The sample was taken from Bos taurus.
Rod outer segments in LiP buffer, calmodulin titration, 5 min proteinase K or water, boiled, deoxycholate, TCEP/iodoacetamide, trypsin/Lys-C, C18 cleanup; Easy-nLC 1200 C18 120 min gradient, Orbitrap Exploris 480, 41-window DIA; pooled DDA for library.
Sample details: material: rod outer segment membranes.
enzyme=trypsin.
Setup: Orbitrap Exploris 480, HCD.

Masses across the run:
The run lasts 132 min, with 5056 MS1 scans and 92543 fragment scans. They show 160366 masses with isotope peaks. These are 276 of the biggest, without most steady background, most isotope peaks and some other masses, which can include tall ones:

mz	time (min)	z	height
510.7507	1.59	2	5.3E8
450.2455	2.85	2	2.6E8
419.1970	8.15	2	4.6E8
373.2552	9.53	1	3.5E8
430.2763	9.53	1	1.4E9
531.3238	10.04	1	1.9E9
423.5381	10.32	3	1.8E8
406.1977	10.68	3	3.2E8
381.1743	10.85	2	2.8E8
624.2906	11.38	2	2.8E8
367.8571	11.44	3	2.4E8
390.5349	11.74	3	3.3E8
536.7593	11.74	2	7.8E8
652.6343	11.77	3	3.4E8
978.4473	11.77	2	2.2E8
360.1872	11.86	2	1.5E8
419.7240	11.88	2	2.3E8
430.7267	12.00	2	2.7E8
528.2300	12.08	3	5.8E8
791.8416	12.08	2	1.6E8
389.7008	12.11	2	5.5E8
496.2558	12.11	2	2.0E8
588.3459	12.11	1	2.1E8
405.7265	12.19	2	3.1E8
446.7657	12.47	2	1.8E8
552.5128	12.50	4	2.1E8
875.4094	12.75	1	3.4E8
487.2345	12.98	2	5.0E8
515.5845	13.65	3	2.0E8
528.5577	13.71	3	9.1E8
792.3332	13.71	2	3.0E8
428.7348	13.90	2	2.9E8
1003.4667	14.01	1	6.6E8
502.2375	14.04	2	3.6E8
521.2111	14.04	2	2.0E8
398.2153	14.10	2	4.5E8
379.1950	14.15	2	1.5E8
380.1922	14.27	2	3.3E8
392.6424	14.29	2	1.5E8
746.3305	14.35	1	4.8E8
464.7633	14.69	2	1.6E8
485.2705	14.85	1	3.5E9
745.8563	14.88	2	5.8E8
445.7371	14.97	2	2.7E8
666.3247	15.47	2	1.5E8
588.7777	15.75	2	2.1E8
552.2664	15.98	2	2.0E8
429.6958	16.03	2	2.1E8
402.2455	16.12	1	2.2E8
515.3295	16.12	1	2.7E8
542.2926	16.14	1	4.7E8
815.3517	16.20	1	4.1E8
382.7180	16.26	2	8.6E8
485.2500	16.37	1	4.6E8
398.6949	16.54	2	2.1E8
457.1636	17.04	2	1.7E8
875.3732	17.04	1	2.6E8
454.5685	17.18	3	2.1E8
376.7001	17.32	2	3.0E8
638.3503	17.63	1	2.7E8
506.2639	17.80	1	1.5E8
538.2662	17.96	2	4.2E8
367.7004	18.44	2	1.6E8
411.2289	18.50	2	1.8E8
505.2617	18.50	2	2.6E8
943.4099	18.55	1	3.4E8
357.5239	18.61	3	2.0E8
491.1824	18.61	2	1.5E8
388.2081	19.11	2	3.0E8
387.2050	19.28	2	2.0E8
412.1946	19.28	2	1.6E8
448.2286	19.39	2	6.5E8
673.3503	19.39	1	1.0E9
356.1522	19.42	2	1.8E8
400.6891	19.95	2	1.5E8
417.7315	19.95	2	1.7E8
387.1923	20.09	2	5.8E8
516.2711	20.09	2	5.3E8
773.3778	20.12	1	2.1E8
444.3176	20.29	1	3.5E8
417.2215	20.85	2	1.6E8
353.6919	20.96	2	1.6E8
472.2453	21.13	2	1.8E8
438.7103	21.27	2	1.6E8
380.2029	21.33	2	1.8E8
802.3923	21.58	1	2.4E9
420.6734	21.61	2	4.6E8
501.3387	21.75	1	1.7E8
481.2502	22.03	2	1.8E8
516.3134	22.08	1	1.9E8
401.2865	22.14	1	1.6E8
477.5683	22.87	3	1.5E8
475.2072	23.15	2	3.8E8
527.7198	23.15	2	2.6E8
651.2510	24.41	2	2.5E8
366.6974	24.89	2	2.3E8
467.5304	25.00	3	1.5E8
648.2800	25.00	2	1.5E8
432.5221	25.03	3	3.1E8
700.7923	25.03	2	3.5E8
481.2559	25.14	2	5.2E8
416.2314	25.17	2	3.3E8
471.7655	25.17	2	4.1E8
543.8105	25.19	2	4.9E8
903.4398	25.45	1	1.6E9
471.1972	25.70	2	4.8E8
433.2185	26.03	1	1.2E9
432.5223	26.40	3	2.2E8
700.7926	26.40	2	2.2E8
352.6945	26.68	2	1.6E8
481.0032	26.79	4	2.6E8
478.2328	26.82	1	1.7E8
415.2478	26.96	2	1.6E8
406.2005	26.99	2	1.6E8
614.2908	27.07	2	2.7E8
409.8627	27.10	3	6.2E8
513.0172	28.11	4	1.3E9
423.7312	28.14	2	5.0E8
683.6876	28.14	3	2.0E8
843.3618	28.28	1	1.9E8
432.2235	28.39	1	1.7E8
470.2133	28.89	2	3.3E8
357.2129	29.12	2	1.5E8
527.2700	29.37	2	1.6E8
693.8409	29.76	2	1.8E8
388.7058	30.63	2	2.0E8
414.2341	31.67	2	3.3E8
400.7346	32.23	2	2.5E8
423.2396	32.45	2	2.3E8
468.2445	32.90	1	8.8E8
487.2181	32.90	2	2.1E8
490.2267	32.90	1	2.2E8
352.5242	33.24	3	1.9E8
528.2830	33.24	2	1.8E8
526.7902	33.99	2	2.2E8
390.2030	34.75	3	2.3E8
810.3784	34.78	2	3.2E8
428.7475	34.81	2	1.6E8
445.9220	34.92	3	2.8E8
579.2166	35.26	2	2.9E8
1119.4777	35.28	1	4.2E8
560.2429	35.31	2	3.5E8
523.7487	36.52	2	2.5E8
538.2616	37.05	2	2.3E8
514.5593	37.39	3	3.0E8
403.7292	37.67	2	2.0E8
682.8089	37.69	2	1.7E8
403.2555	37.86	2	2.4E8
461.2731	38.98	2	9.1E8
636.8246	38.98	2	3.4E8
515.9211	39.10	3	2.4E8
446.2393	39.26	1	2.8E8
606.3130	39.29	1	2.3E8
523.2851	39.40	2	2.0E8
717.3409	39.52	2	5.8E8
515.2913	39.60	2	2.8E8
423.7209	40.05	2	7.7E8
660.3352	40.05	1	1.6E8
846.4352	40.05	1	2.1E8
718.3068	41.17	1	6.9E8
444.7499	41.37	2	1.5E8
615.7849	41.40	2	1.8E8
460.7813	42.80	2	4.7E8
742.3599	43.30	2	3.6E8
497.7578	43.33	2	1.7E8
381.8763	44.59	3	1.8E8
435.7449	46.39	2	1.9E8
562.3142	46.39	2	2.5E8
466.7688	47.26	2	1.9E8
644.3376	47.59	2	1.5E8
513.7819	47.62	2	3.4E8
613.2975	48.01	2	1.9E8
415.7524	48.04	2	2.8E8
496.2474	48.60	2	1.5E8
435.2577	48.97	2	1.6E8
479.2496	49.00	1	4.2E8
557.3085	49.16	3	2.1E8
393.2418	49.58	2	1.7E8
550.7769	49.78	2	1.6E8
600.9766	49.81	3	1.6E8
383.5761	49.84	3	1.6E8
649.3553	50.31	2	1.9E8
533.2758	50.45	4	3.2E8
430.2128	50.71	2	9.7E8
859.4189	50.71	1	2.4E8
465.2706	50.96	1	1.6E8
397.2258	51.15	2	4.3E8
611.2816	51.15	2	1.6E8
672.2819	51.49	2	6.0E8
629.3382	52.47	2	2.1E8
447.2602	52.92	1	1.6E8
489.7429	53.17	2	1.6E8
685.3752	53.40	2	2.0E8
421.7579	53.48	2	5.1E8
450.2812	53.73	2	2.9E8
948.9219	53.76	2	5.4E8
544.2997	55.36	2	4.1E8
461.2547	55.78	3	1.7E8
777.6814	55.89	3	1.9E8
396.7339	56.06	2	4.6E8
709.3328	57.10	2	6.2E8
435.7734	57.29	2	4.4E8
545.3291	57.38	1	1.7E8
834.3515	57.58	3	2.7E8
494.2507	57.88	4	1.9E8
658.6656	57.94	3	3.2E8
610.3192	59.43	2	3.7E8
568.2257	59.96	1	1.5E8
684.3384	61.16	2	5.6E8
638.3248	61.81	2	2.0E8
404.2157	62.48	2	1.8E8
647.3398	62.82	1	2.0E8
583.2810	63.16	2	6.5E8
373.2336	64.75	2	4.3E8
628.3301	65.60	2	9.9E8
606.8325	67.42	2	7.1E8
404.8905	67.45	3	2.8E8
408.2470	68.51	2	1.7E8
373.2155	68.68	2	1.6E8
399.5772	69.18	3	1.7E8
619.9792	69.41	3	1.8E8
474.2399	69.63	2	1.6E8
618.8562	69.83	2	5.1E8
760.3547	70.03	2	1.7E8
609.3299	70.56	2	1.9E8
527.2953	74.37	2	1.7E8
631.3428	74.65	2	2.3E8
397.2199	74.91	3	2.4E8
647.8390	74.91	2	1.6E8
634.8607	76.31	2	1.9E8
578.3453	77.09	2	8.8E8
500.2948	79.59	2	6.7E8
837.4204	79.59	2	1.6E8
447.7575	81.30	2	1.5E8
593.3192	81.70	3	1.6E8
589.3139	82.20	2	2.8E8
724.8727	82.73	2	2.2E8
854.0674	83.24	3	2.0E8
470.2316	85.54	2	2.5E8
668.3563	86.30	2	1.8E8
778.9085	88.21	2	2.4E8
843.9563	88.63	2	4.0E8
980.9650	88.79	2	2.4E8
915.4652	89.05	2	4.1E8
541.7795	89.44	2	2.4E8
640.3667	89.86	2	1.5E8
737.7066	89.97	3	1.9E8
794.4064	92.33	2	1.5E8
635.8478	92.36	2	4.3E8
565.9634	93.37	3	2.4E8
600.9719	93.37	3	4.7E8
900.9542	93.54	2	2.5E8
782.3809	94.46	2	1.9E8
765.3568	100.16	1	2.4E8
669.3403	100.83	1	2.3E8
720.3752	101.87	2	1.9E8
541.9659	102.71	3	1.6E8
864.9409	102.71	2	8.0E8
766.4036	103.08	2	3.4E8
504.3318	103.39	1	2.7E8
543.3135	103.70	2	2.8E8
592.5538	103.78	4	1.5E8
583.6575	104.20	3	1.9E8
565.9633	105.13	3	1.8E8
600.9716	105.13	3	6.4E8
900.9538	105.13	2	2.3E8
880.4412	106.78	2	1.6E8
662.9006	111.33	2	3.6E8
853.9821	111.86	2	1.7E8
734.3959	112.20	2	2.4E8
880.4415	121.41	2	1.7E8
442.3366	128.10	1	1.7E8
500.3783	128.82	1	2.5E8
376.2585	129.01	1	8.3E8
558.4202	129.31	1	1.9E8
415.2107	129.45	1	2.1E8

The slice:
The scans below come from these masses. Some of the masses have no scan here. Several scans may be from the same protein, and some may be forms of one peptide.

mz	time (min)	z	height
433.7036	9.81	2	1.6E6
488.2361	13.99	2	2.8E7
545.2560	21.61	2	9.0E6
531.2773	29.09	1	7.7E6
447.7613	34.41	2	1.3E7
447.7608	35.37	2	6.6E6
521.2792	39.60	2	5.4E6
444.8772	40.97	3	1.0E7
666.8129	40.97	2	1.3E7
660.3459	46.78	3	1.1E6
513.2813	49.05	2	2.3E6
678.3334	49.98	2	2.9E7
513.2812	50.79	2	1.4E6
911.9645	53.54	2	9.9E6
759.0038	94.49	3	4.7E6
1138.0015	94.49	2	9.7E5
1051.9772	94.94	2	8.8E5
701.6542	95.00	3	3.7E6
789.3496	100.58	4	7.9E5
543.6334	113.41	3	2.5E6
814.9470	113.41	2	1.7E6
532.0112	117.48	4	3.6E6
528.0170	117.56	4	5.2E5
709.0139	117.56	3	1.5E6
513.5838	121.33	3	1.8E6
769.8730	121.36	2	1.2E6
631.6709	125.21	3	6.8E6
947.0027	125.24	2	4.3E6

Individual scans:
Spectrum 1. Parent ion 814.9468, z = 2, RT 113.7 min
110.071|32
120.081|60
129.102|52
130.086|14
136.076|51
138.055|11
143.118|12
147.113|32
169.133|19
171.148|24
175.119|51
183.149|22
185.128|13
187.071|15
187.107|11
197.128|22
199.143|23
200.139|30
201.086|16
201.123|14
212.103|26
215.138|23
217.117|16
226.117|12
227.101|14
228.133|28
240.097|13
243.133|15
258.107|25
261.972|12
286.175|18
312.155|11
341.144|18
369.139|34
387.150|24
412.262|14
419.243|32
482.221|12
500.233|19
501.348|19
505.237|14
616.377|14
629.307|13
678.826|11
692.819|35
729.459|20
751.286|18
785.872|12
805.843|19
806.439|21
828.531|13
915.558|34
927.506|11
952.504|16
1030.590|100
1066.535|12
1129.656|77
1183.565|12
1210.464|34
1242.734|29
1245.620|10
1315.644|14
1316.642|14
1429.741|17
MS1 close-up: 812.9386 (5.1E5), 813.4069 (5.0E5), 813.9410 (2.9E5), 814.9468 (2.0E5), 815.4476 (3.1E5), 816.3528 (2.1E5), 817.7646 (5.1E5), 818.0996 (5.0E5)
Peptide call: EGAELVDSVLDVVRK
Chance of being right: 99%
Alternative assignments: -
Source protein: Tubulin beta-4B chain (TUBB4B, Q3MHM5) (or a close relative)
Peak assignments: y_1-H2O 129.102 | y_1-NH3 130.086 | y_1 147.113 | b_2 187.071 | b_3-H2O 240.097 | b_3 258.107 | b_4-H2O 369.139 | b_4 387.150 | b_5-H2O 482.221 | b_5 500.233 | y_4 501.348 | y_5 616.377 | y_6 729.459 | precursor-NH3++ 806.439 | y_7 828.531 | y_8 915.558 | y_9 1030.590 | y_10 1129.656 | y_11 1242.734

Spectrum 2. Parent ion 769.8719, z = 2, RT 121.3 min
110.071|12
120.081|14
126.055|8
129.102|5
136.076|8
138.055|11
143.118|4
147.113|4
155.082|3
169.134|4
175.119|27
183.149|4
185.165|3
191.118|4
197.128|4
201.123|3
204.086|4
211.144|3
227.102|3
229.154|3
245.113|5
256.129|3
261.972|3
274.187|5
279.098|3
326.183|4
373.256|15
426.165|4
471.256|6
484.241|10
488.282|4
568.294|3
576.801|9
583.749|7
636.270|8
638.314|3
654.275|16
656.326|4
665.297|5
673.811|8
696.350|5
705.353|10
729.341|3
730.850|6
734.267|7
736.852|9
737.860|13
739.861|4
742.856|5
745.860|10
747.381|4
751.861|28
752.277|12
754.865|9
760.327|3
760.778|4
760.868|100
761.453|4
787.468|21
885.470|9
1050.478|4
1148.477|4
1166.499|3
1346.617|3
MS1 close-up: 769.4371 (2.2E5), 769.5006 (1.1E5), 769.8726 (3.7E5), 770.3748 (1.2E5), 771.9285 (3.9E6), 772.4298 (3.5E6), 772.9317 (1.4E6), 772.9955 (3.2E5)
Peptide call: not identified

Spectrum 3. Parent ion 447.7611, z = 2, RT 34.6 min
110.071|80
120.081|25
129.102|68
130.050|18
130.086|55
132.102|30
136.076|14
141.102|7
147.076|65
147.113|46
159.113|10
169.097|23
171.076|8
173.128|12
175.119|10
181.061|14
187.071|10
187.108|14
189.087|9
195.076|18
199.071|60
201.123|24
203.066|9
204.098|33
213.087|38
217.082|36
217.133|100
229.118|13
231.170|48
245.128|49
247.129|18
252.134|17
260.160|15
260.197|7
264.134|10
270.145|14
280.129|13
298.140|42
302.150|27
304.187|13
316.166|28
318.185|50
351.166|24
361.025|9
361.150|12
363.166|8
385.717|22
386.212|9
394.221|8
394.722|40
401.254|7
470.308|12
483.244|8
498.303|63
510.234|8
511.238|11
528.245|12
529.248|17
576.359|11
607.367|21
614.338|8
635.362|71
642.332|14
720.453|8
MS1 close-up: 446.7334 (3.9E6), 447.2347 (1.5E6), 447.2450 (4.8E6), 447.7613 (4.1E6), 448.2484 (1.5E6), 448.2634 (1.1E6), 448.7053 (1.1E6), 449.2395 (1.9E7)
Peptide call: REIVHLQ
Chance of being right: 40%
Alternative assignments: REIVHIQ - 40%
Source protein: Tubulin beta-4B chain (TUBB4B, Q3MHM5) (or a close relative), if the peptide is right
Peak assignments for the leading candidate: H immonium 110.071 | y_1-NH3 130.050 | y_1 147.076 | y_2 260.160 | b_5++ 318.185 | a_4 470.308 | b_4 498.303 | a_5 607.367 | b_5 635.362

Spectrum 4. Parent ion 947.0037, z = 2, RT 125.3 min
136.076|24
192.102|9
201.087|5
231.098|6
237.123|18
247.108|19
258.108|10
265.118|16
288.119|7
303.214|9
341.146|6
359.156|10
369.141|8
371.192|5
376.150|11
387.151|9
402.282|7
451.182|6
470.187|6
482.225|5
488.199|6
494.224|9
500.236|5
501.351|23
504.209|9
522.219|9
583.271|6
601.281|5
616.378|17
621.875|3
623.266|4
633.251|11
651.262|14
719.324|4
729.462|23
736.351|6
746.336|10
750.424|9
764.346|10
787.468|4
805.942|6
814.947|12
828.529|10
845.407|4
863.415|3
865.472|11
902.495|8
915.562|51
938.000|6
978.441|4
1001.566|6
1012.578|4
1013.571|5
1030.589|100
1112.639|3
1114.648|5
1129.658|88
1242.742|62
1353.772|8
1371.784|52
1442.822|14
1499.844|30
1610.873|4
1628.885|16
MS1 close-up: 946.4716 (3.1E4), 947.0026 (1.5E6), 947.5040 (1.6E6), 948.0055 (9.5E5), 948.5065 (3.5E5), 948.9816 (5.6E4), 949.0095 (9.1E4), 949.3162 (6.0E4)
Relative to scan 1, this peptide measures about 264.11 Da heavier. Shared peaks include scan 1's y_4, y_5, y_6, y_7, y_8, y_9, y_10 and y_11. Shifted by that mass: that scan's b_2 to 451.182 (b_4 here), b_3 to 522.219 (b_5 here), b_4 to 651.262 (b_6 here), b_5 to 764.346 (b_7 here).
Peptide call: YTEGAELVDSVLDVVRK
Chance of being right: 99%
Alternative assignments: -
Source protein: Tubulin beta-4B chain (TUBB4B, Q3MHM5) (or a close relative)
Peak assignments: Y immonium 136.076 | int AE 201.087 | int TE 231.098 | a_2 237.123 | b_2-H2O 247.108 | int EGA 258.108 | b_2 265.118 | int TEG 288.119 | y_2 303.214 | int TEGA 359.156 | int GAEL 371.192 | b_3-H2O 376.150 | int EGAE 387.151 | y_3 402.282 | b_4 451.182 | a_5 494.224 | y_4 501.351 | b_5-H2O 504.209 | b_5 522.219 | y_5 616.378 | y_11++ 621.875 | a_6 623.266 | b_6-H2O 633.251 | b_6 651.262 | y_6 729.462 | a_7 736.351 | b_7-H2O 746.336 | y_14++ 750.424 | b_7 764.346 | y_15-H2O++ 805.942 | y_15++ 814.947 | y_7 828.529 | b_8-H2O 845.407 | b_8 863.415 | y_16++ 865.472 | y_8 915.562 | precursor-H2O++ 938.000 | b_9 978.441 | y_9-H2O 1012.578 | y_9-NH3 1013.571 | y_9 1030.589 | y_10-NH3 1112.639 | y_10 1129.658 | y_11 1242.742 | y_12-H2O 1353.772 | y_12 1371.784 | y_13 1442.822 | y_14 1499.844 | y_15-H2O 1610.873 | y_15 1628.885

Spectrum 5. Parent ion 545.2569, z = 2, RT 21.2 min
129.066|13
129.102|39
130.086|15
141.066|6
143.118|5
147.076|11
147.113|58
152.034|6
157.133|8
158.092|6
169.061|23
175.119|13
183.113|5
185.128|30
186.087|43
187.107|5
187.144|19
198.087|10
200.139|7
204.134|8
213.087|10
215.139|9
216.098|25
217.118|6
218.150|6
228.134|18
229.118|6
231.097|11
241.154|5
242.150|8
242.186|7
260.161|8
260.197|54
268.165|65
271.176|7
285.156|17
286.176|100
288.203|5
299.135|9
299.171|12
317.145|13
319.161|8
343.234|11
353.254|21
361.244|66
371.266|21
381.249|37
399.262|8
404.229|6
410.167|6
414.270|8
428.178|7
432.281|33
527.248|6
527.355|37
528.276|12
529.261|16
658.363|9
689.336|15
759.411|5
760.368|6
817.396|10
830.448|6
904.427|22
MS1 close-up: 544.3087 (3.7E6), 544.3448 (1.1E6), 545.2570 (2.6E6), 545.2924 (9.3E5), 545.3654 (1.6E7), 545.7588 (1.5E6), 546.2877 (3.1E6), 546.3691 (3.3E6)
Peptide call: GQSGAGNNWAK
Chance of being right: 99%
Alternative assignments: -
Source protein: Tubulin beta-4B chain (TUBB4B, Q3MHM5) (or a close relative)
Peak assignments: y_1-H2O 129.102 | y_1-NH3 130.086 | y_1 147.113 | a_2 158.092 | b_2-NH3 169.061 | b_2 186.087 | y_2-H2O 200.139 | y_2 218.150 | y_3 404.229 | y_6 689.336 | y_7 760.368 | y_8 817.396 | y_9 904.427

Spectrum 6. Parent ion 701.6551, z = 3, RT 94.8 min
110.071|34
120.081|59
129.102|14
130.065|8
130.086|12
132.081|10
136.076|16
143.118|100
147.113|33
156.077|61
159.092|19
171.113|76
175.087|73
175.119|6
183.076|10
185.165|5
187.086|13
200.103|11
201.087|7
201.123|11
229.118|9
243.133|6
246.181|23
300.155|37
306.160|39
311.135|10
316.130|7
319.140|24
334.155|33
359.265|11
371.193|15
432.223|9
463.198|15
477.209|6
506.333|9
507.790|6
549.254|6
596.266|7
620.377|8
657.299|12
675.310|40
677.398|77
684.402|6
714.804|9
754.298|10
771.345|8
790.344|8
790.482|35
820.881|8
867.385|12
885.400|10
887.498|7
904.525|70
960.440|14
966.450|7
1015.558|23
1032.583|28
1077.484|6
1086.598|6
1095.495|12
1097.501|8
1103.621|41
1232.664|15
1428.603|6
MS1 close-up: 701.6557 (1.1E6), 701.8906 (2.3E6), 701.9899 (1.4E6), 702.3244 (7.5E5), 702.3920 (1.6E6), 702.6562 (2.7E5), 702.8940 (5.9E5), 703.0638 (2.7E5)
Peptide call: FWEVISDEHGIDPTGTYH
Chance of being right: 99%
Alternative assignments: -
Source protein: Tubulin beta-4B chain (TUBB4B, Q3MHM5) (or a close relative)
Peak assignments: H immonium 110.071 | F immonium 120.081 | Y immonium 136.076 | y_1 156.077 | W immonium 159.092 | a_2 306.160 | y_2 319.140 | b_2 334.155 | b_3 463.198 | y_4 477.209 | y_10++ 549.254 | y_6 675.310 | y_13++ 714.804 | y_14++ 771.345 | y_7 790.344 | y_15++ 820.881 | y_16++ 885.400 | y_9 960.440 | y_10 1097.501 | y_13 1428.603

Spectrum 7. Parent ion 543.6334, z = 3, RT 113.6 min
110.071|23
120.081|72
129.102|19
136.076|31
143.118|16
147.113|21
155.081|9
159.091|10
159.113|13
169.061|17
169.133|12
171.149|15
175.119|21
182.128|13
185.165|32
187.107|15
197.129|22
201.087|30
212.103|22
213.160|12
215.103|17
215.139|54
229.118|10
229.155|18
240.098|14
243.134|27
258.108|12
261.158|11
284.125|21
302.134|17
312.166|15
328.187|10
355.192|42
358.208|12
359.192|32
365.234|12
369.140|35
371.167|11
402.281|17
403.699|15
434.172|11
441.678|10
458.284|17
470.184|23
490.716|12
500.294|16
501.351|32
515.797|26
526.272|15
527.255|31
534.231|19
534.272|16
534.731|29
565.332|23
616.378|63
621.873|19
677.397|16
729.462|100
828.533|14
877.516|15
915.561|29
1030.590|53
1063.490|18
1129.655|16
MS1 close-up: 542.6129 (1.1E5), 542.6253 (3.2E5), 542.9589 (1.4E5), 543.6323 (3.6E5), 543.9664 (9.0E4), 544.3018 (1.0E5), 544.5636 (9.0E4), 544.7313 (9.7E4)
Same neutral mass as scan 1, in a different charge state and at about the same time. Recurring here: that scan's y_1, y_4, y_5, y_6, y_7, y_8, y_9 and y_10.
Peptide call: EGAELVDSVLDVVRK
Chance of being right: 99%
Alternative assignments: -
Source protein: Tubulin beta-4B chain (TUBB4B, Q3MHM5) (or a close relative)
Peak assignments: y_1-H2O 129.102 | y_1 147.113 | b_2-H2O 169.061 | b_3-H2O 240.098 | b_3 258.108 | int VDS-H2O 284.125 | int VDS 302.134 | int LVD 328.187 | y_6++ 365.234 | b_4-H2O 369.140 | y_3 402.281 | y_8++ 458.284 | y_4 501.351 | y_9++ 515.797 | y_10++ 565.332 | y_5 616.378 | y_11++ 621.873 | y_6 729.462 | y_7 828.533 | y_8 915.561 | y_9 1030.590 | y_10 1129.655

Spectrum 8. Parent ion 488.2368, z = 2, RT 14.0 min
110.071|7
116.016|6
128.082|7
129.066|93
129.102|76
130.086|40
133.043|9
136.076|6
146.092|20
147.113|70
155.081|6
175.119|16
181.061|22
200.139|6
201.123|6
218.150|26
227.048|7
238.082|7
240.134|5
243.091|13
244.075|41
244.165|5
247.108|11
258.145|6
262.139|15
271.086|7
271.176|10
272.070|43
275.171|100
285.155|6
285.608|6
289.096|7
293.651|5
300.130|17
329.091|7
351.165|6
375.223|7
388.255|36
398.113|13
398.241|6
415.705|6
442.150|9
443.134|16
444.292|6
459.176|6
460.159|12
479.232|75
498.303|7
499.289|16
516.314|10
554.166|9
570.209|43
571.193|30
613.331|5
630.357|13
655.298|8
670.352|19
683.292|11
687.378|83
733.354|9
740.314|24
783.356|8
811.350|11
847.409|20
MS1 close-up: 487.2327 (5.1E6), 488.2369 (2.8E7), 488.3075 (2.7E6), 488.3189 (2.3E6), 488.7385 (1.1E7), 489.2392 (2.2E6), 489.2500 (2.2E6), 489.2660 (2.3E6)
Peptide call: QC(+57.02)GNQIGAK
Chance of being right: 99%
Alternative assignments: -
Source protein: Tubulin beta-4B chain (TUBB4B, Q3MHM5) (or a close relative)
Peak assignments: int GA 129.066 | y_1-H2O 129.102 | y_1-NH3 130.086 | C(cam) immonium 133.043 | y_1 147.113 | y_2-H2O 200.139 | y_2-NH3 201.123 | y_2 218.150 | y_3-NH3 258.145 | b_2-H2O 271.086 | b_2-NH3 272.070 | y_3 275.171 | b_2 289.096 | int GNQ 300.130 | b_3-NH3 329.091 | y_4 388.255 | b_4-H2O 442.150 | b_4-NH3 443.134 | b_4 460.159 | precursor-H2O++ 479.232 | y_5-NH3 499.289 | y_5 516.314 | b_5-H2O 570.209 | b_5-NH3 571.193 | y_6-NH3 613.331 | y_6 630.357 | y_7-NH3 670.352 | b_6-H2O 683.292 | y_7 687.378 | b_7-H2O 740.314 | b_8-H2O 811.350 | y_8 847.409

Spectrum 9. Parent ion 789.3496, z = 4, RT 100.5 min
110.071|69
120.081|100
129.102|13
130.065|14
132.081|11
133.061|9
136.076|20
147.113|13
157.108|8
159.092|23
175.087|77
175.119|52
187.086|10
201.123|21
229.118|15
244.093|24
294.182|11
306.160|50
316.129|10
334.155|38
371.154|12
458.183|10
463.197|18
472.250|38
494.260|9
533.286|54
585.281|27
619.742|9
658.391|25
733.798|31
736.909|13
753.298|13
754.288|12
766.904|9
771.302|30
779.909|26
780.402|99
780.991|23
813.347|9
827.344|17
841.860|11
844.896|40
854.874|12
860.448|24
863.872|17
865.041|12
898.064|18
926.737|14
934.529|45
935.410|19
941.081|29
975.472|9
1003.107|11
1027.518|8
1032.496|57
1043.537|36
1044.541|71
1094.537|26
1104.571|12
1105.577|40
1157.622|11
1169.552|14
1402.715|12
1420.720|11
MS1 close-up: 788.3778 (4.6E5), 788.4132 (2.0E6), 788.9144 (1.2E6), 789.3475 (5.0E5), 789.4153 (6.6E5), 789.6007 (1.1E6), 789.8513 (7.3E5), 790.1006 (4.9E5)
Peptide call: FWEVISDEHGIDPTGTYHGDSDLQLER plus a potassium ion in place of a proton (+37.956 Da), site not determined
Chance of being right: 90%
Alternative assignments: -
Source protein: Tubulin beta-4B chain (TUBB4B, Q3MHM5) (or a close relative)
Peak assignments: H immonium 110.071 | F immonium 120.081 | Y immonium 136.076 | y_1-H2O 157.108 | W immonium 159.092 | y_1 175.119 | int IS 201.123 | int EV 229.118 | a_2 306.160 | int WE 316.129 | b_2 334.155 | int DPTG 371.154 | b_3 463.197 | y_10++ 585.281 | b_10++ 619.742 | y_5 658.391 | b_12++ 733.798 | y_22+++ 827.344 | y_15++ 844.896 | y_7 860.448 | y_23+++ 865.041 | y_24+++ 898.064 | y_25+++ 941.081 | y_8 975.472 | y_26+++ 1003.107 | y_9 1032.496 | y_10 1169.552

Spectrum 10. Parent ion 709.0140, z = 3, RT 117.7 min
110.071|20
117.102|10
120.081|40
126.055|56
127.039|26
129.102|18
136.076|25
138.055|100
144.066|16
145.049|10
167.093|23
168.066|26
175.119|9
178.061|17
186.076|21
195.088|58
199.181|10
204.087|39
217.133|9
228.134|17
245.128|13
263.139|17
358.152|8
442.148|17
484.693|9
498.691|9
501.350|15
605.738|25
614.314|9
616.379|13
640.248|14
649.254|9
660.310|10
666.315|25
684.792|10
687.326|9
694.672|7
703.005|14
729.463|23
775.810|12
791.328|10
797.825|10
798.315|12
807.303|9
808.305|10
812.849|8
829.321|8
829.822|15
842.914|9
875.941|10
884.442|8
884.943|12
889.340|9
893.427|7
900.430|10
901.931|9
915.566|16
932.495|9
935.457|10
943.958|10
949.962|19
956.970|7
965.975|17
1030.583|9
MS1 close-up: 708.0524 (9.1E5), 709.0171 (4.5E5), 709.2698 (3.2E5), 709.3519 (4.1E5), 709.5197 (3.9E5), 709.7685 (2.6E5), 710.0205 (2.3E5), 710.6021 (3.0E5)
Relative to scan 4, this peptide measures about 232.03 Da heavier. The peaks in common include that scan's y_4, y_5, y_6, y_8 and y_9.
Peptide call: GHYTEGAELVDSVLDVVRK with a calcium ion in place of two protons (+37.947 Da); the site is not settled
Chance of being right: 90%
Alternative assignments: -
Source protein: Tubulin beta-4B chain (TUBB4B, Q3MHM5) (or a close relative)
Peak assignments: H immonium 110.071 | y_1-H2O 129.102 | Y immonium 136.076 | a_2 167.093 | b_2 195.088 | b_3 358.152 | b_8++ 442.148 | b_9++ 498.691 | y_4 501.350 | b_11++ 605.738 | y_5 616.379 | b_12-H2O++ 640.248 | b_12++ 649.254 | precursor-H2O+++ 703.005 | y_6 729.463 | b_15++ 812.849 | y_16++ 884.442 | y_16++ M+1 884.943 | y_8 915.566 | y_17-H2O++ 956.970 | y_17++ 965.975 | y_9 1030.583

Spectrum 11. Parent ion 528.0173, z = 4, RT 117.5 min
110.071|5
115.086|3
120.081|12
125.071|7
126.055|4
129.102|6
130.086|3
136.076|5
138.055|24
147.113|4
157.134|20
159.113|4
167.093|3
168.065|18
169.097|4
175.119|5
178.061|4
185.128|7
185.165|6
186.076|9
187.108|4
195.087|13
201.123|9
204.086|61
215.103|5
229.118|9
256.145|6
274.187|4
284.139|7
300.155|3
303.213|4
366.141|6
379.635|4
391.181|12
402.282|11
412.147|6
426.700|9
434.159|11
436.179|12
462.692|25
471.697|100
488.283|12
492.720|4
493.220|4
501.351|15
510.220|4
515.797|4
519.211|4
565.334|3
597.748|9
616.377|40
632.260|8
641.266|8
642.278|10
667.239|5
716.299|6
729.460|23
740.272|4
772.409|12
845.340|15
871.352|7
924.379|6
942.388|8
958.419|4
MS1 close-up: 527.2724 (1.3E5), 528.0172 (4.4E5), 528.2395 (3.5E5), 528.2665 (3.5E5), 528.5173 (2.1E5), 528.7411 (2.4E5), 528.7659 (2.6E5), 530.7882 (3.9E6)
Relative to scan 10, the neutral mass is about 15.98 Da lighter. Recurring here: that scan's b_2, y_4, y_5 and y_6. Shifted by that mass, divided by the ion's charge: scan 10's b_12++ to 641.266.
Peptide call: GHYTEGAELVDSVLDVVRK + a sodium ion in place of a proton (+21.982 Da) (site open)
Chance of being right: 90%
Alternative assignments: -
Source protein: Tubulin beta-4B chain (TUBB4B, Q3MHM5) (or a close relative)
Peak assignments: H immonium 110.071 | y_1-H2O 129.102 | y_1-NH3 130.086 | Y immonium 136.076 | y_1 147.113 | a_2 167.093 | b_2 195.087 | y_2 303.213 | y_3 402.282 | y_4 501.351 | y_9++ 515.797 | y_10++ 565.334 | y_5 616.377 | b_12-H2O++ 632.260 | b_12++ 641.266 | b_7 716.299 | y_6 729.460

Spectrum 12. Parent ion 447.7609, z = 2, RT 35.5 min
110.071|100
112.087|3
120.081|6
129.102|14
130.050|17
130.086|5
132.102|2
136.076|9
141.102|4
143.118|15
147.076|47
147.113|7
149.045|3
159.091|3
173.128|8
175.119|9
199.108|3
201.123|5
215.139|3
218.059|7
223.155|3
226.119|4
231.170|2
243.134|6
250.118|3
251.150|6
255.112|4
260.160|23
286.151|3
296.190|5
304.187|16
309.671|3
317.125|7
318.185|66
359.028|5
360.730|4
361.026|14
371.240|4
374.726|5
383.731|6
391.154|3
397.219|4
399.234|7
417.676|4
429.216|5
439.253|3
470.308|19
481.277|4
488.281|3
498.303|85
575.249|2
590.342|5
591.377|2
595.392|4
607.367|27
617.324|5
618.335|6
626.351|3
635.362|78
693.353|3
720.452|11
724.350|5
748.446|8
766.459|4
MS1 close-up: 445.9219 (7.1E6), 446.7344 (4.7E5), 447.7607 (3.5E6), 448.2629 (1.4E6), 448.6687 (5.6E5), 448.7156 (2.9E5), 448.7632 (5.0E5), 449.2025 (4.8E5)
Peptide call: REIVHLQ
Chance of being right: 45%
Alternative assignments: REIVHIQ - 45%
Source protein: Tubulin beta-4B chain (TUBB4B, Q3MHM5) (or a close relative)
Peak assignments for the leading candidate: H immonium 110.071 | R-NH3 immonium 112.087 | y_1-NH3 130.050 | y_1 147.076 | int HL-CO 223.155 | y_2-NH3 243.134 | int HL 251.150 | y_2 260.160 | b_2 286.151 | b_5-NH3++ 309.671 | b_5++ 318.185 | a_3 371.240 | b_6++ 374.726 | y_3 397.219 | b_3 399.234 | precursor-NH3++ 439.253 | a_4 470.308 | b_4-NH3 481.277 | b_4 498.303 | a_5 607.367 | b_5-NH3 618.335 | b_5 635.362 | a_6 720.452 | b_6 748.446

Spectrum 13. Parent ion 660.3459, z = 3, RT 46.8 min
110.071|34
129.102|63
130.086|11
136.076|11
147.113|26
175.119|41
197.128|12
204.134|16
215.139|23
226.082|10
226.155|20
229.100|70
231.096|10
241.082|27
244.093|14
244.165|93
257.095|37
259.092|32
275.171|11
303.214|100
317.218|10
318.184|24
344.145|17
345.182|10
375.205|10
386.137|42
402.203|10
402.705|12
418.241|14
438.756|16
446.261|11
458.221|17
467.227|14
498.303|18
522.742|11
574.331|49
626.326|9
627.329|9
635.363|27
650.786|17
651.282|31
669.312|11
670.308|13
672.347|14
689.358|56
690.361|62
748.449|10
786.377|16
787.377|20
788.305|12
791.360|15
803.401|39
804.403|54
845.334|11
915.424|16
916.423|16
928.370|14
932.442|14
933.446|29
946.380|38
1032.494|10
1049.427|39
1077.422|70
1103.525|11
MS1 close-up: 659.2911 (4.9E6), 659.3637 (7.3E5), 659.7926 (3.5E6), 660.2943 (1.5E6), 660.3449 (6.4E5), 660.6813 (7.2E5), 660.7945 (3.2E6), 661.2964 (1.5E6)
Peptide call: REIVHLQAGQC(+57.02)GNQIGAK
Chance of being right: 45%
Alternative assignments: REIVHIQAGQC(+57.02)GNQIGAK - 45%
Source protein: Tubulin beta-4B chain (TUBB4B, Q3MHM5) (or a close relative)
Peak assignments for the leading candidate: H immonium 110.071 | y_1-H2O 129.102 | y_1-NH3 130.086 | y_1 147.113 | y_3 275.171 | b_5++ 318.184 | b_7++ 438.756 | b_4 498.303 | b_5 635.363 | b_6 748.449 | y_10 1032.494 | y_11 1103.525

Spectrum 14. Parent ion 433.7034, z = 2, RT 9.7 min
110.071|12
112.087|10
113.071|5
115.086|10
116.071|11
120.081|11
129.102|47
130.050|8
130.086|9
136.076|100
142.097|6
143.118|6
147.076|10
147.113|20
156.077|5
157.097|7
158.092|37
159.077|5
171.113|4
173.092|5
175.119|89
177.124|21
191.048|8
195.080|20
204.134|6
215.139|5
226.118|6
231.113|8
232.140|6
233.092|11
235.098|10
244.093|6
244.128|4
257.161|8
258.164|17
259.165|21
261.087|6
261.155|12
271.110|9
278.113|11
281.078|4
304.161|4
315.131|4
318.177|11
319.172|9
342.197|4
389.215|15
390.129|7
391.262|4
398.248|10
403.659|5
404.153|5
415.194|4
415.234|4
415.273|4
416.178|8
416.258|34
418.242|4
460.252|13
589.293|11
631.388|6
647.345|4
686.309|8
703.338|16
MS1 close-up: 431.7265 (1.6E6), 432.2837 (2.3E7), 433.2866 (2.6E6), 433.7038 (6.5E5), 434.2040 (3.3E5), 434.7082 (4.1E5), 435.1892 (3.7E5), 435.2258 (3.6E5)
Peptide call: YNEAAGNK
Chance of being right: 99%
Alternative assignments: -
Source protein: a variant or close relative of Tubulin beta-4B chain (TUBB4B, Q3MHM5)
Peak assignments: y_1-H2O 129.102 | y_1-NH3 130.086 | Y immonium 136.076 | y_1 147.113 | y_2-NH3 244.128 | b_2-NH3 261.087 | y_2 261.155 | b_2 278.113 | int NEA 315.131 | y_3 318.177 | y_4 389.215 | b_3-NH3 390.129 | y_5 460.252 | y_6 589.293 | y_7-NH3 686.309 | y_7 703.338

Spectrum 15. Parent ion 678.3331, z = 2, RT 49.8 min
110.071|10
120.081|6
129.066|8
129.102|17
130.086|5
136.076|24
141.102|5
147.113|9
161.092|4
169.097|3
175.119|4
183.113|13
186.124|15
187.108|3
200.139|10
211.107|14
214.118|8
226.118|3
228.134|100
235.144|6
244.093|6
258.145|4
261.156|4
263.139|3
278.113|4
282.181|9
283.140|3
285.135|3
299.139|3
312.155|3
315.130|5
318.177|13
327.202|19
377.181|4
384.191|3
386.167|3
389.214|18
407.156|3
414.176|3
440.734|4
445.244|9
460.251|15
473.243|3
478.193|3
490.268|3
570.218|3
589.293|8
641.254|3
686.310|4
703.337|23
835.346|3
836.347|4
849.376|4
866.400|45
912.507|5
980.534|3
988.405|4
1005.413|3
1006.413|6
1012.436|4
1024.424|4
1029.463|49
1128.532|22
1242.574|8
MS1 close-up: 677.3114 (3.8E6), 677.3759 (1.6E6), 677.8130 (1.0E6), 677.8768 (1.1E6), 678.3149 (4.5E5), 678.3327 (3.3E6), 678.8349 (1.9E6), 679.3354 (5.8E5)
Relative to scan 14, this peptide measures about 489.26 Da heavier. Recurring here: that scan's y_1, y_2, y_3, y_4, y_5, y_6 and y_7.
Peptide call: INVYYNEAAGNK
Chance of being right: 99%
Alternative assignments: -
Source protein: a variant or close relative of Tubulin beta-4B chain (TUBB4B, Q3MHM5)
Peak assignments: int AG 129.066 | y_1-H2O 129.102 | y_1-NH3 130.086 | Y immonium 136.076 | y_1 147.113 | int NV-CO 186.124 | a_2 200.139 | b_2-NH3 211.107 | int NV 214.118 | b_2 228.134 | int VY-CO 235.144 | int NE 244.093 | y_2 261.156 | int VY 263.139 | int YN 278.113 | int NEA 315.130 | y_3 318.177 | b_3 327.202 | int NVY 377.181 | int NEAA 386.167 | y_4 389.214 | int YNE 407.156 | y_5 460.251 | b_4-NH3 473.243 | int YNEA 478.193 | b_4 490.268 | int YYNE 570.218 | y_6 589.293 | y_7-NH3 686.310 | y_7 703.337 | y_8-NH3 849.376 | y_8 866.400 | y_9-NH3 1012.436 | y_9 1029.463 | y_10 1128.532 | y_11 1242.574

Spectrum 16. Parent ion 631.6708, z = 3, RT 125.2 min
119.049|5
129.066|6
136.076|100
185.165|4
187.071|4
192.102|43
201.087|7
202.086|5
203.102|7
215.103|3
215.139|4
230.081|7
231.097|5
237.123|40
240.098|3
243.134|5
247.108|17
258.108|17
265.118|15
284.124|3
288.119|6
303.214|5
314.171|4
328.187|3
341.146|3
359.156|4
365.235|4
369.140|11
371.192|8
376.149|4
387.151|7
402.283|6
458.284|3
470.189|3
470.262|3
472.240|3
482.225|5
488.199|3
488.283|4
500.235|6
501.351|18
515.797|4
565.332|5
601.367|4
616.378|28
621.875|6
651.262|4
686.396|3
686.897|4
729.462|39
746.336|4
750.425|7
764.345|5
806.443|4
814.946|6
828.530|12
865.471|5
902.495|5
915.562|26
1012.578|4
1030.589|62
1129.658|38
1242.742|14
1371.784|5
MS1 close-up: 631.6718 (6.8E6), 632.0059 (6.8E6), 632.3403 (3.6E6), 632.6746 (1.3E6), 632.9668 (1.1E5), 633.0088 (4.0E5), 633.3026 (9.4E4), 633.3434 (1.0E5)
The same neutral mass as scan 4, in a different charge state and at about the same time. The peaks in common include scan 4's y_9, y_10, y_11, y_11++, y_12, y_14++, y_15++ and y_16++.
Peptide call: YTEGAELVDSVLDVVRK
Chance of being right: 99%
Alternative assignments: -
Source protein: Tubulin beta-4B chain (TUBB4B, Q3MHM5) (or a close relative)
Peak assignments: int GA 129.066 | Y immonium 136.076 | int EG 187.071 | int AE 201.087 | int TE-CO 203.102 | int VD 215.103 | int EL-CO 215.139 | int TE 231.097 | a_2 237.123 | int EGA-H2O 240.098 | int EL 243.134 | b_2-H2O 247.108 | int EGA 258.108 | b_2 265.118 | int TEG 288.119 | y_2 303.214 | int AEL 314.171 | int LVD 328.187 | int TEGA 359.156 | y_6++ 365.235 | int GAEL 371.192 | b_3-H2O 376.149 | int EGAE 387.151 | y_3 402.283 | y_8++ 458.284 | y_4 501.351 | y_9++ 515.797 | y_10++ 565.332 | y_5 616.378 | y_11++ 621.875 | b_6 651.262 | y_12++ 686.396 | y_12++ M+1 686.897 | y_6 729.462 | b_7-H2O 746.336 | y_14++ 750.425 | b_7 764.345 | y_15++ 814.946 | y_7 828.530 | y_16++ 865.471 | y_8 915.562 | y_9-H2O 1012.578 | y_9 1030.589 | y_10 1129.658 | y_11 1242.742 | y_12 1371.784

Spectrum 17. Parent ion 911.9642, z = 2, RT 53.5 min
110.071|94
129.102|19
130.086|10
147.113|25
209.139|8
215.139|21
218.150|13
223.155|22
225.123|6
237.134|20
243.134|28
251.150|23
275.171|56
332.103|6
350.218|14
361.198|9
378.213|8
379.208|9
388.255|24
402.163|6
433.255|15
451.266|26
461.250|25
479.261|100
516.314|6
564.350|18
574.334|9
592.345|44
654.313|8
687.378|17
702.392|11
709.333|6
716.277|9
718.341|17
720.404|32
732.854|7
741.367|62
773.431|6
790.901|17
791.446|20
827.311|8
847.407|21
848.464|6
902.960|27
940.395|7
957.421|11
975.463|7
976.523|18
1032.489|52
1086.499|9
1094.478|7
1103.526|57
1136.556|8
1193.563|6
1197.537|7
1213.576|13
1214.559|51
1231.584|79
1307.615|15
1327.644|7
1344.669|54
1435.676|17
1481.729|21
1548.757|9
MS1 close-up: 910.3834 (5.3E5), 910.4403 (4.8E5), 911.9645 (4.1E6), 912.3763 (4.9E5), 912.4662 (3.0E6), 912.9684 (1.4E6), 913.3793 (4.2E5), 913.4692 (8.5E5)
Peptide call: EIVHLQAGQC(+57.02)GNQIGAK
Chance of being right: 50%
Alternative assignments: EIVHIQAGQC(+57.02)GNQIGAK - 50%
Source protein: Tubulin beta-4B chain (TUBB4B, Q3MHM5) (or a close relative)
Peak assignments for the leading candidate: H immonium 110.071 | y_1-H2O 129.102 | y_1-NH3 130.086 | y_1 147.113 | int VH-CO 209.139 | a_2 215.139 | y_2 218.150 | int HL-CO 223.155 | b_2-H2O 225.123 | int VH 237.134 | b_2 243.134 | int HL 251.150 | y_3 275.171 | int C(+57.02)GN 332.103 | int IVH 350.218 | int HLQ 379.208 | y_4 388.255 | a_4 451.266 | b_4-H2O 461.250 | b_4 479.261 | y_5 516.314 | a_5 564.350 | b_5-H2O 574.334 | b_5 592.345 | b_12++ 654.313 | y_7 687.378 | b_6-H2O 702.392 | b_13-H2O++ 709.333 | b_13++ 718.341 | b_6 720.404 | y_14-NH3++ 732.854 | y_14++ 741.367 | b_7-H2O 773.431 | y_15++ 790.901 | b_7 791.446 | y_8 847.407 | b_8 848.464 | precursor-H2O++ 902.960 | y_9 975.463 | b_9 976.523 | y_10 1032.489 | y_11-NH3 1086.499 | y_11 1103.526 | b_10 1136.556 | b_11 1193.563 | y_12-NH3 1214.559 | y_12 1231.584 | b_12 1307.615 | y_13-NH3 1327.644 | y_13 1344.669 | b_13 1435.676 | y_14 1481.729 | b_14 1548.757

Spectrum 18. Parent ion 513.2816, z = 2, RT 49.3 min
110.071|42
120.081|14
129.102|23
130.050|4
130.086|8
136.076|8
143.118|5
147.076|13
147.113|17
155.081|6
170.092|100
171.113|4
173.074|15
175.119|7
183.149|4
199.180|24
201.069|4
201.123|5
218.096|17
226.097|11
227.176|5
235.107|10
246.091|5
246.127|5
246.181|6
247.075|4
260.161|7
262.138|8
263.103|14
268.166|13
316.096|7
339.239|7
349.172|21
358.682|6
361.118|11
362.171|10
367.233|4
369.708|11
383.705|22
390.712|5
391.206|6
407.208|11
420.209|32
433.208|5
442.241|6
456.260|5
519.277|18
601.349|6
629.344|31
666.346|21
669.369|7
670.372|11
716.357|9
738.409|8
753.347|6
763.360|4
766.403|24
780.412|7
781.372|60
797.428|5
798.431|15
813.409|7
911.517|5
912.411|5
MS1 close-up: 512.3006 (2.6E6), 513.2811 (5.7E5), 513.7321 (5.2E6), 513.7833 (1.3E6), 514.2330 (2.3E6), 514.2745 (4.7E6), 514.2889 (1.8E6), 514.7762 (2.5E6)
Peptide call: MREIVHLQ
Chance of being right: 45%
Alternative assignments: MREIVHIQ - 45%
Source protein: Tubulin beta-4B chain (TUBB4B, Q3MHM5) (or a close relative)
Peak assignments for the leading candidate: H immonium 110.071 | y_1-NH3 130.050 | y_1 147.076 | y_2 260.161 | y_6++ 369.708 | b_6++ 383.705 | a_5 601.349 | b_5 629.344 | y_6 738.409 | b_6 766.403

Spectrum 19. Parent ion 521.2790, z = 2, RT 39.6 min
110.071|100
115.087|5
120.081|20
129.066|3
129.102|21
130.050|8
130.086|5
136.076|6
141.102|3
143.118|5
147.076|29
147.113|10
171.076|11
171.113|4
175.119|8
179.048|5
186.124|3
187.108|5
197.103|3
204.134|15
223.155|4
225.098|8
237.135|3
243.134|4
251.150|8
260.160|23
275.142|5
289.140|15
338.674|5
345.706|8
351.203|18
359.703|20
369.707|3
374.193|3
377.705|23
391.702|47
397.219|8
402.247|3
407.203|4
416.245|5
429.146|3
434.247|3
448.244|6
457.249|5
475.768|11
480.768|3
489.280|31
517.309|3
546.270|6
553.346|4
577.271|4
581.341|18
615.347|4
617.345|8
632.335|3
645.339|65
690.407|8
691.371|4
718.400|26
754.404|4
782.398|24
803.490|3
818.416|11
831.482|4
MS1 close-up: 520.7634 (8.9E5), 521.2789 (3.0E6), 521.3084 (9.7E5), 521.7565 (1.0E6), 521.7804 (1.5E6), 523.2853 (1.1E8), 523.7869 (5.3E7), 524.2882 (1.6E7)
Peptide call: M(+15.99)REIVHLQ
Chance of being right: 50%
Alternative assignments: M(+15.99)REIVHIQ - 50%
Source protein: Tubulin beta-4B chain (TUBB4B, Q3MHM5) (or a close relative)
Peak assignments for the leading candidate: H immonium 110.071 | y_1-H2O 129.066 | y_1-NH3 130.050 | y_1 147.076 | int HL-CO 223.155 | int VH 237.135 | y_2-NH3 243.134 | int HL 251.150 | y_2 260.160 | y_6++ 369.707 | b_6++ 391.702 | y_3 397.219 | b_7++ 448.244 | precursor-CH4SO++ 489.280 | b_4 546.270 | b_5-CH4SO 581.341 | a_5 617.345 | b_5 645.339 | b_6-CH4SO 718.400 | a_6 754.404 | b_6 782.398 | b_7-CH4SO 831.482

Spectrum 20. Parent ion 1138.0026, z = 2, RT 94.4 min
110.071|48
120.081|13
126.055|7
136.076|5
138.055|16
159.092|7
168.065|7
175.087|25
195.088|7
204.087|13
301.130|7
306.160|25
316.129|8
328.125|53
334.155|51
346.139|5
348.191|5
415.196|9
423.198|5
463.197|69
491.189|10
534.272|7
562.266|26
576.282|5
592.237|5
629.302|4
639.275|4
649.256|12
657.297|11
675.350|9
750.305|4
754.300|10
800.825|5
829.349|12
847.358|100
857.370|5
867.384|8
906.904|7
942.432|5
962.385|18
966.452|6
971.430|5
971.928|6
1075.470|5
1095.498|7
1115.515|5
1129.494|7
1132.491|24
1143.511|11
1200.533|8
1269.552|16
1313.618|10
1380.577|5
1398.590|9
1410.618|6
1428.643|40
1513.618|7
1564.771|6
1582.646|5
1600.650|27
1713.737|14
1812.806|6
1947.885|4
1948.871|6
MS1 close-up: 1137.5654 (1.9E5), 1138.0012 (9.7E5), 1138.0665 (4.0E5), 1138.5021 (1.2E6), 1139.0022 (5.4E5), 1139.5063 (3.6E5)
Relative to scan 6, the neutral mass is about 172.05 Da heavier. Shared peaks include scan 6's b_2 and b_3. Shifted by that mass: scan 6's y_1 to 328.125 (y_3 here), y_2 to 491.189 (y_4 here), y_4 to 649.256 (y_6 here), y_6 to 847.358 (y_8 here), y_7 to 962.385 (y_9 here).
Peptide call: FWEVISDEHGIDPTGTYHGD
Chance of being right: 99%
Alternative assignments: -
Source protein: Tubulin beta-4B chain (TUBB4B, Q3MHM5) (or a close relative)
Peak assignments: H immonium 110.071 | F immonium 120.081 | Y immonium 136.076 | W immonium 159.092 | int HG 195.088 | int YH 301.130 | a_2 306.160 | int WE 316.129 | y_3 328.125 | b_2 334.155 | int WEV 415.196 | int HGID 423.198 | b_3 463.197 | y_4 491.189 | a_4 534.272 | b_4 562.266 | y_5 592.237 | y_6 649.256 | int PTGTYH 657.297 | b_5 675.350 | y_7 750.305 | y_15++ 800.825 | y_8-H2O 829.349 | y_8 847.358 | y_16++ 857.370 | y_17++ 906.904 | y_9 962.385 | y_18++ 971.430 | y_18++ M+1 971.928 | y_10 1075.470 | a_9 1115.515 | precursor-NH3++ 1129.494 | y_11 1132.491 | b_9 1143.511 | b_10 1200.533 | y_12 1269.552 | b_11 1313.618 | y_13-H2O 1380.577 | y_13 1398.590 | b_12 1428.643 | y_14 1513.618 | y_15-H2O 1582.646 | y_15 1600.650 | y_16 1713.737 | y_17 1812.806 | b_17 1947.885

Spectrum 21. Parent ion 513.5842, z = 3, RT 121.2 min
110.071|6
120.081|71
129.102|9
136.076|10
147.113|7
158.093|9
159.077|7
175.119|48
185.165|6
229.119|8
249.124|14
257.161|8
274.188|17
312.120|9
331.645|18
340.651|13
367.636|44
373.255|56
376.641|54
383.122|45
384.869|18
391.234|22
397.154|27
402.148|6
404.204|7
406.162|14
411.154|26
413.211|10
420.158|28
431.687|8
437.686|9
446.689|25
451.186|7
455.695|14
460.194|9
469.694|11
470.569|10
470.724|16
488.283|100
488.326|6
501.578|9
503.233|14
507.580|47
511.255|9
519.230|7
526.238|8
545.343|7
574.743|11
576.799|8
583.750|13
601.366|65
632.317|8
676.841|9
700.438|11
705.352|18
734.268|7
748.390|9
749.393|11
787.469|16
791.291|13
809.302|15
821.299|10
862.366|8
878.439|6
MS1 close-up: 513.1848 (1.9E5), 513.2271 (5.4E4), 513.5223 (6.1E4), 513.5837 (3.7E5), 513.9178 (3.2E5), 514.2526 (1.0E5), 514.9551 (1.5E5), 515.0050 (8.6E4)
Peptide call: EGAELVDSVLDVVR + a calcium ion in place of two protons (+37.947 Da) (site open)
Chance of being right: 90%
Alternative assignments: -
Source protein: Tubulin beta-4B chain (TUBB4B, Q3MHM5) (or a close relative)
Peak assignments: y_1-NH3 158.093 | a_2 159.077 | y_1 175.119 | y_2-NH3 257.161 | y_2 274.188 | y_3 373.255 | y_13+++ 470.569 | y_8++ 470.724 | y_4 488.283 | precursor-H2O+++ 507.580 | y_9-H2O++ 511.255 | y_10++ 576.799 | y_5 601.366 | y_11-H2O++ 632.317 | y_12++ 676.841 | y_6 700.438 | y_13++ 705.352 | b_7-H2O 734.268 | y_7 787.469 | b_8-H2O 821.299

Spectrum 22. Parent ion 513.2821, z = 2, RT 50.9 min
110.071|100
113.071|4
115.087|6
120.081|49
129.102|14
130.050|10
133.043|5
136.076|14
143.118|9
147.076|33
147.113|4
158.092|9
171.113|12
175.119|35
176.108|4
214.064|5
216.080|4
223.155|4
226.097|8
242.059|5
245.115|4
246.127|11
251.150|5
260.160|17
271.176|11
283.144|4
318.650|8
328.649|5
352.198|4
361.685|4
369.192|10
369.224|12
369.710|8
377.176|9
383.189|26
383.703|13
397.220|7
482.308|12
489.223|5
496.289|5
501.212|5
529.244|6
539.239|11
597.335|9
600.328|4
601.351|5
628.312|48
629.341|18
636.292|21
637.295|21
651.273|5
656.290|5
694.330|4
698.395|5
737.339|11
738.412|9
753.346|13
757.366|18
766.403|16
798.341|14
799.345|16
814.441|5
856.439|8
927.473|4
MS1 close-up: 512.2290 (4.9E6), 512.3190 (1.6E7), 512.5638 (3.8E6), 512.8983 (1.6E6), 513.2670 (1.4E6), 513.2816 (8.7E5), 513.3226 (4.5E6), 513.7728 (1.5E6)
Peptide call: MREIVHLQ
Chance of being right: 50%
Alternative assignments: MREIVHIQ - 50%
Source protein: Tubulin beta-4B chain (TUBB4B, Q3MHM5) (or a close relative)
Peak assignments for the leading candidate: H immonium 110.071 | y_1-NH3 130.050 | y_1 147.076 | y_2 260.160 | y_6++ 369.710 | b_6++ 383.703 | y_3 397.220 | y_4 496.289 | a_5 601.351 | b_5 629.341 | y_6 738.412 | b_6 766.403

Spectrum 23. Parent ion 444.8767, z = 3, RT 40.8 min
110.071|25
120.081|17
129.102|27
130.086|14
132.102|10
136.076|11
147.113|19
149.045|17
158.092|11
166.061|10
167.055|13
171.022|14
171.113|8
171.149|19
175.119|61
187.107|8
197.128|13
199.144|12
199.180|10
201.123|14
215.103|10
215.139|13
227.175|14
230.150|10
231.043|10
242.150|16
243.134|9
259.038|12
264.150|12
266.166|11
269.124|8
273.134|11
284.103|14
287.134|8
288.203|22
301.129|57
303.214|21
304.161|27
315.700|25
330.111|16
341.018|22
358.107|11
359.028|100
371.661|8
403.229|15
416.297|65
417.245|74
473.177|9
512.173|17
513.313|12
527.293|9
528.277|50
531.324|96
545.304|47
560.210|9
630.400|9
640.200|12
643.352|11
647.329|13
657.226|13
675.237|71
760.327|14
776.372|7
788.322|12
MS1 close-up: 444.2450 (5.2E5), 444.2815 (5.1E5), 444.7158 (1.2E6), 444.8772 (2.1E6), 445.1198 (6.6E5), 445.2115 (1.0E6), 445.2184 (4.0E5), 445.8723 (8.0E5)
Peptide call: YHGDSDLQLER
Chance of being right: 99%
Alternative assignments: -
Source protein: Tubulin beta-4B chain (TUBB4B, Q3MHM5) (or a close relative)
Peak assignments: H immonium 110.071 | Y immonium 136.076 | y_1-NH3 158.092 | y_1 175.119 | y_4-H2O++ 264.150 | a_2 273.134 | y_2-NH3 287.134 | b_2 301.129 | y_2 304.161 | y_3 417.245 | b_4 473.177 | y_4-H2O 527.293 | y_4-NH3 528.277 | y_4 545.304 | b_5 560.210 | b_6-H2O 657.226 | b_6 675.237 | a_7 760.327 | b_7 788.322

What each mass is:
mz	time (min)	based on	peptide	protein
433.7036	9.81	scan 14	YNEAAGNK	a variant or close relative of TUBB4B
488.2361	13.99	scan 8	QC(+57.02)GNQIGAK	TUBB4B (or a close relative)
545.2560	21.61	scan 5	GQSGAGNNWAK	TUBB4B (or a close relative)
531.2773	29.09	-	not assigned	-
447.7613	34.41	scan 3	REIVHLQ (only a guess)	TUBB4B (or a close relative), if the peptide is right
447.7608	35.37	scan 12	REIVHLQ (I or L uncertain)	TUBB4B (or a close relative)
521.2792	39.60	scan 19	M(+15.99)REIVHLQ (I or L uncertain)	TUBB4B (or a close relative)
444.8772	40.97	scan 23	YHGDSDLQLER	TUBB4B (or a close relative)
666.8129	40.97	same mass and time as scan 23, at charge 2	YHGDSDLQLER	TUBB4B (or a close relative)
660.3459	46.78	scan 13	REIVHLQAGQC(+57.02)GNQIGAK (I or L uncertain)	TUBB4B (or a close relative)
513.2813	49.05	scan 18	MREIVHLQ (I or L uncertain)	TUBB4B (or a close relative)
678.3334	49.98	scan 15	INVYYNEAAGNK	a variant or close relative of TUBB4B
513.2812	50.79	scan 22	MREIVHLQ (I or L uncertain)	TUBB4B (or a close relative)
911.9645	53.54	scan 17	EIVHLQAGQC(+57.02)GNQIGAK (I or L uncertain)	TUBB4B (or a close relative)
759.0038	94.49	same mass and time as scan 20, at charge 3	FWEVISDEHGIDPTGTYHGD	TUBB4B (or a close relative)
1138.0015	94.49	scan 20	FWEVISDEHGIDPTGTYHGD	TUBB4B (or a close relative)
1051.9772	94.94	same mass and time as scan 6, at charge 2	FWEVISDEHGIDPTGTYH	TUBB4B (or a close relative)
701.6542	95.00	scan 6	FWEVISDEHGIDPTGTYH	TUBB4B (or a close relative)
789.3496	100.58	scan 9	FWEVISDEHGIDPTGTYHGDSDLQLER and a potassium ion in place of a proton (+37.956 Da), position not fixed by the fragments	TUBB4B (or a close relative)
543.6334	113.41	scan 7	EGAELVDSVLDVVRK	TUBB4B (or a close relative)
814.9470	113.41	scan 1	EGAELVDSVLDVVRK	TUBB4B (or a close relative)
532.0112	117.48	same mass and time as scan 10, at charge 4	GHYTEGAELVDSVLDVVRK plus a calcium ion in place of two protons (+37.947 Da), site not determined	TUBB4B (or a close relative)
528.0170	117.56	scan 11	GHYTEGAELVDSVLDVVRK, carrying a sodium ion in place of a proton (+21.982 Da) at an undetermined site	TUBB4B (or a close relative)
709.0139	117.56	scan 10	GHYTEGAELVDSVLDVVRK plus a calcium ion in place of two protons (+37.947 Da), site not determined	TUBB4B (or a close relative)
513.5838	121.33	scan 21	EGAELVDSVLDVVR + a calcium ion in place of two protons (+37.947 Da) (site open)	TUBB4B (or a close relative)
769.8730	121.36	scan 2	not assigned	-
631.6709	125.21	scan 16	YTEGAELVDSVLDVVRK	TUBB4B (or a close relative)
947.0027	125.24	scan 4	YTEGAELVDSVLDVVRK	TUBB4B (or a close relative)

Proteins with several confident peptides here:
- Scans 1, 4, 5, 6, 7, 8, 9, 10, 11, 12, 13, 14, 15, 16, 17, 18, 19, 20, 21, 22 and 23: 16 peptides of Tubulin beta-4B chain (TUBB4B, Q3MHM5) or of its close relatives. Scan 3 may belong here too.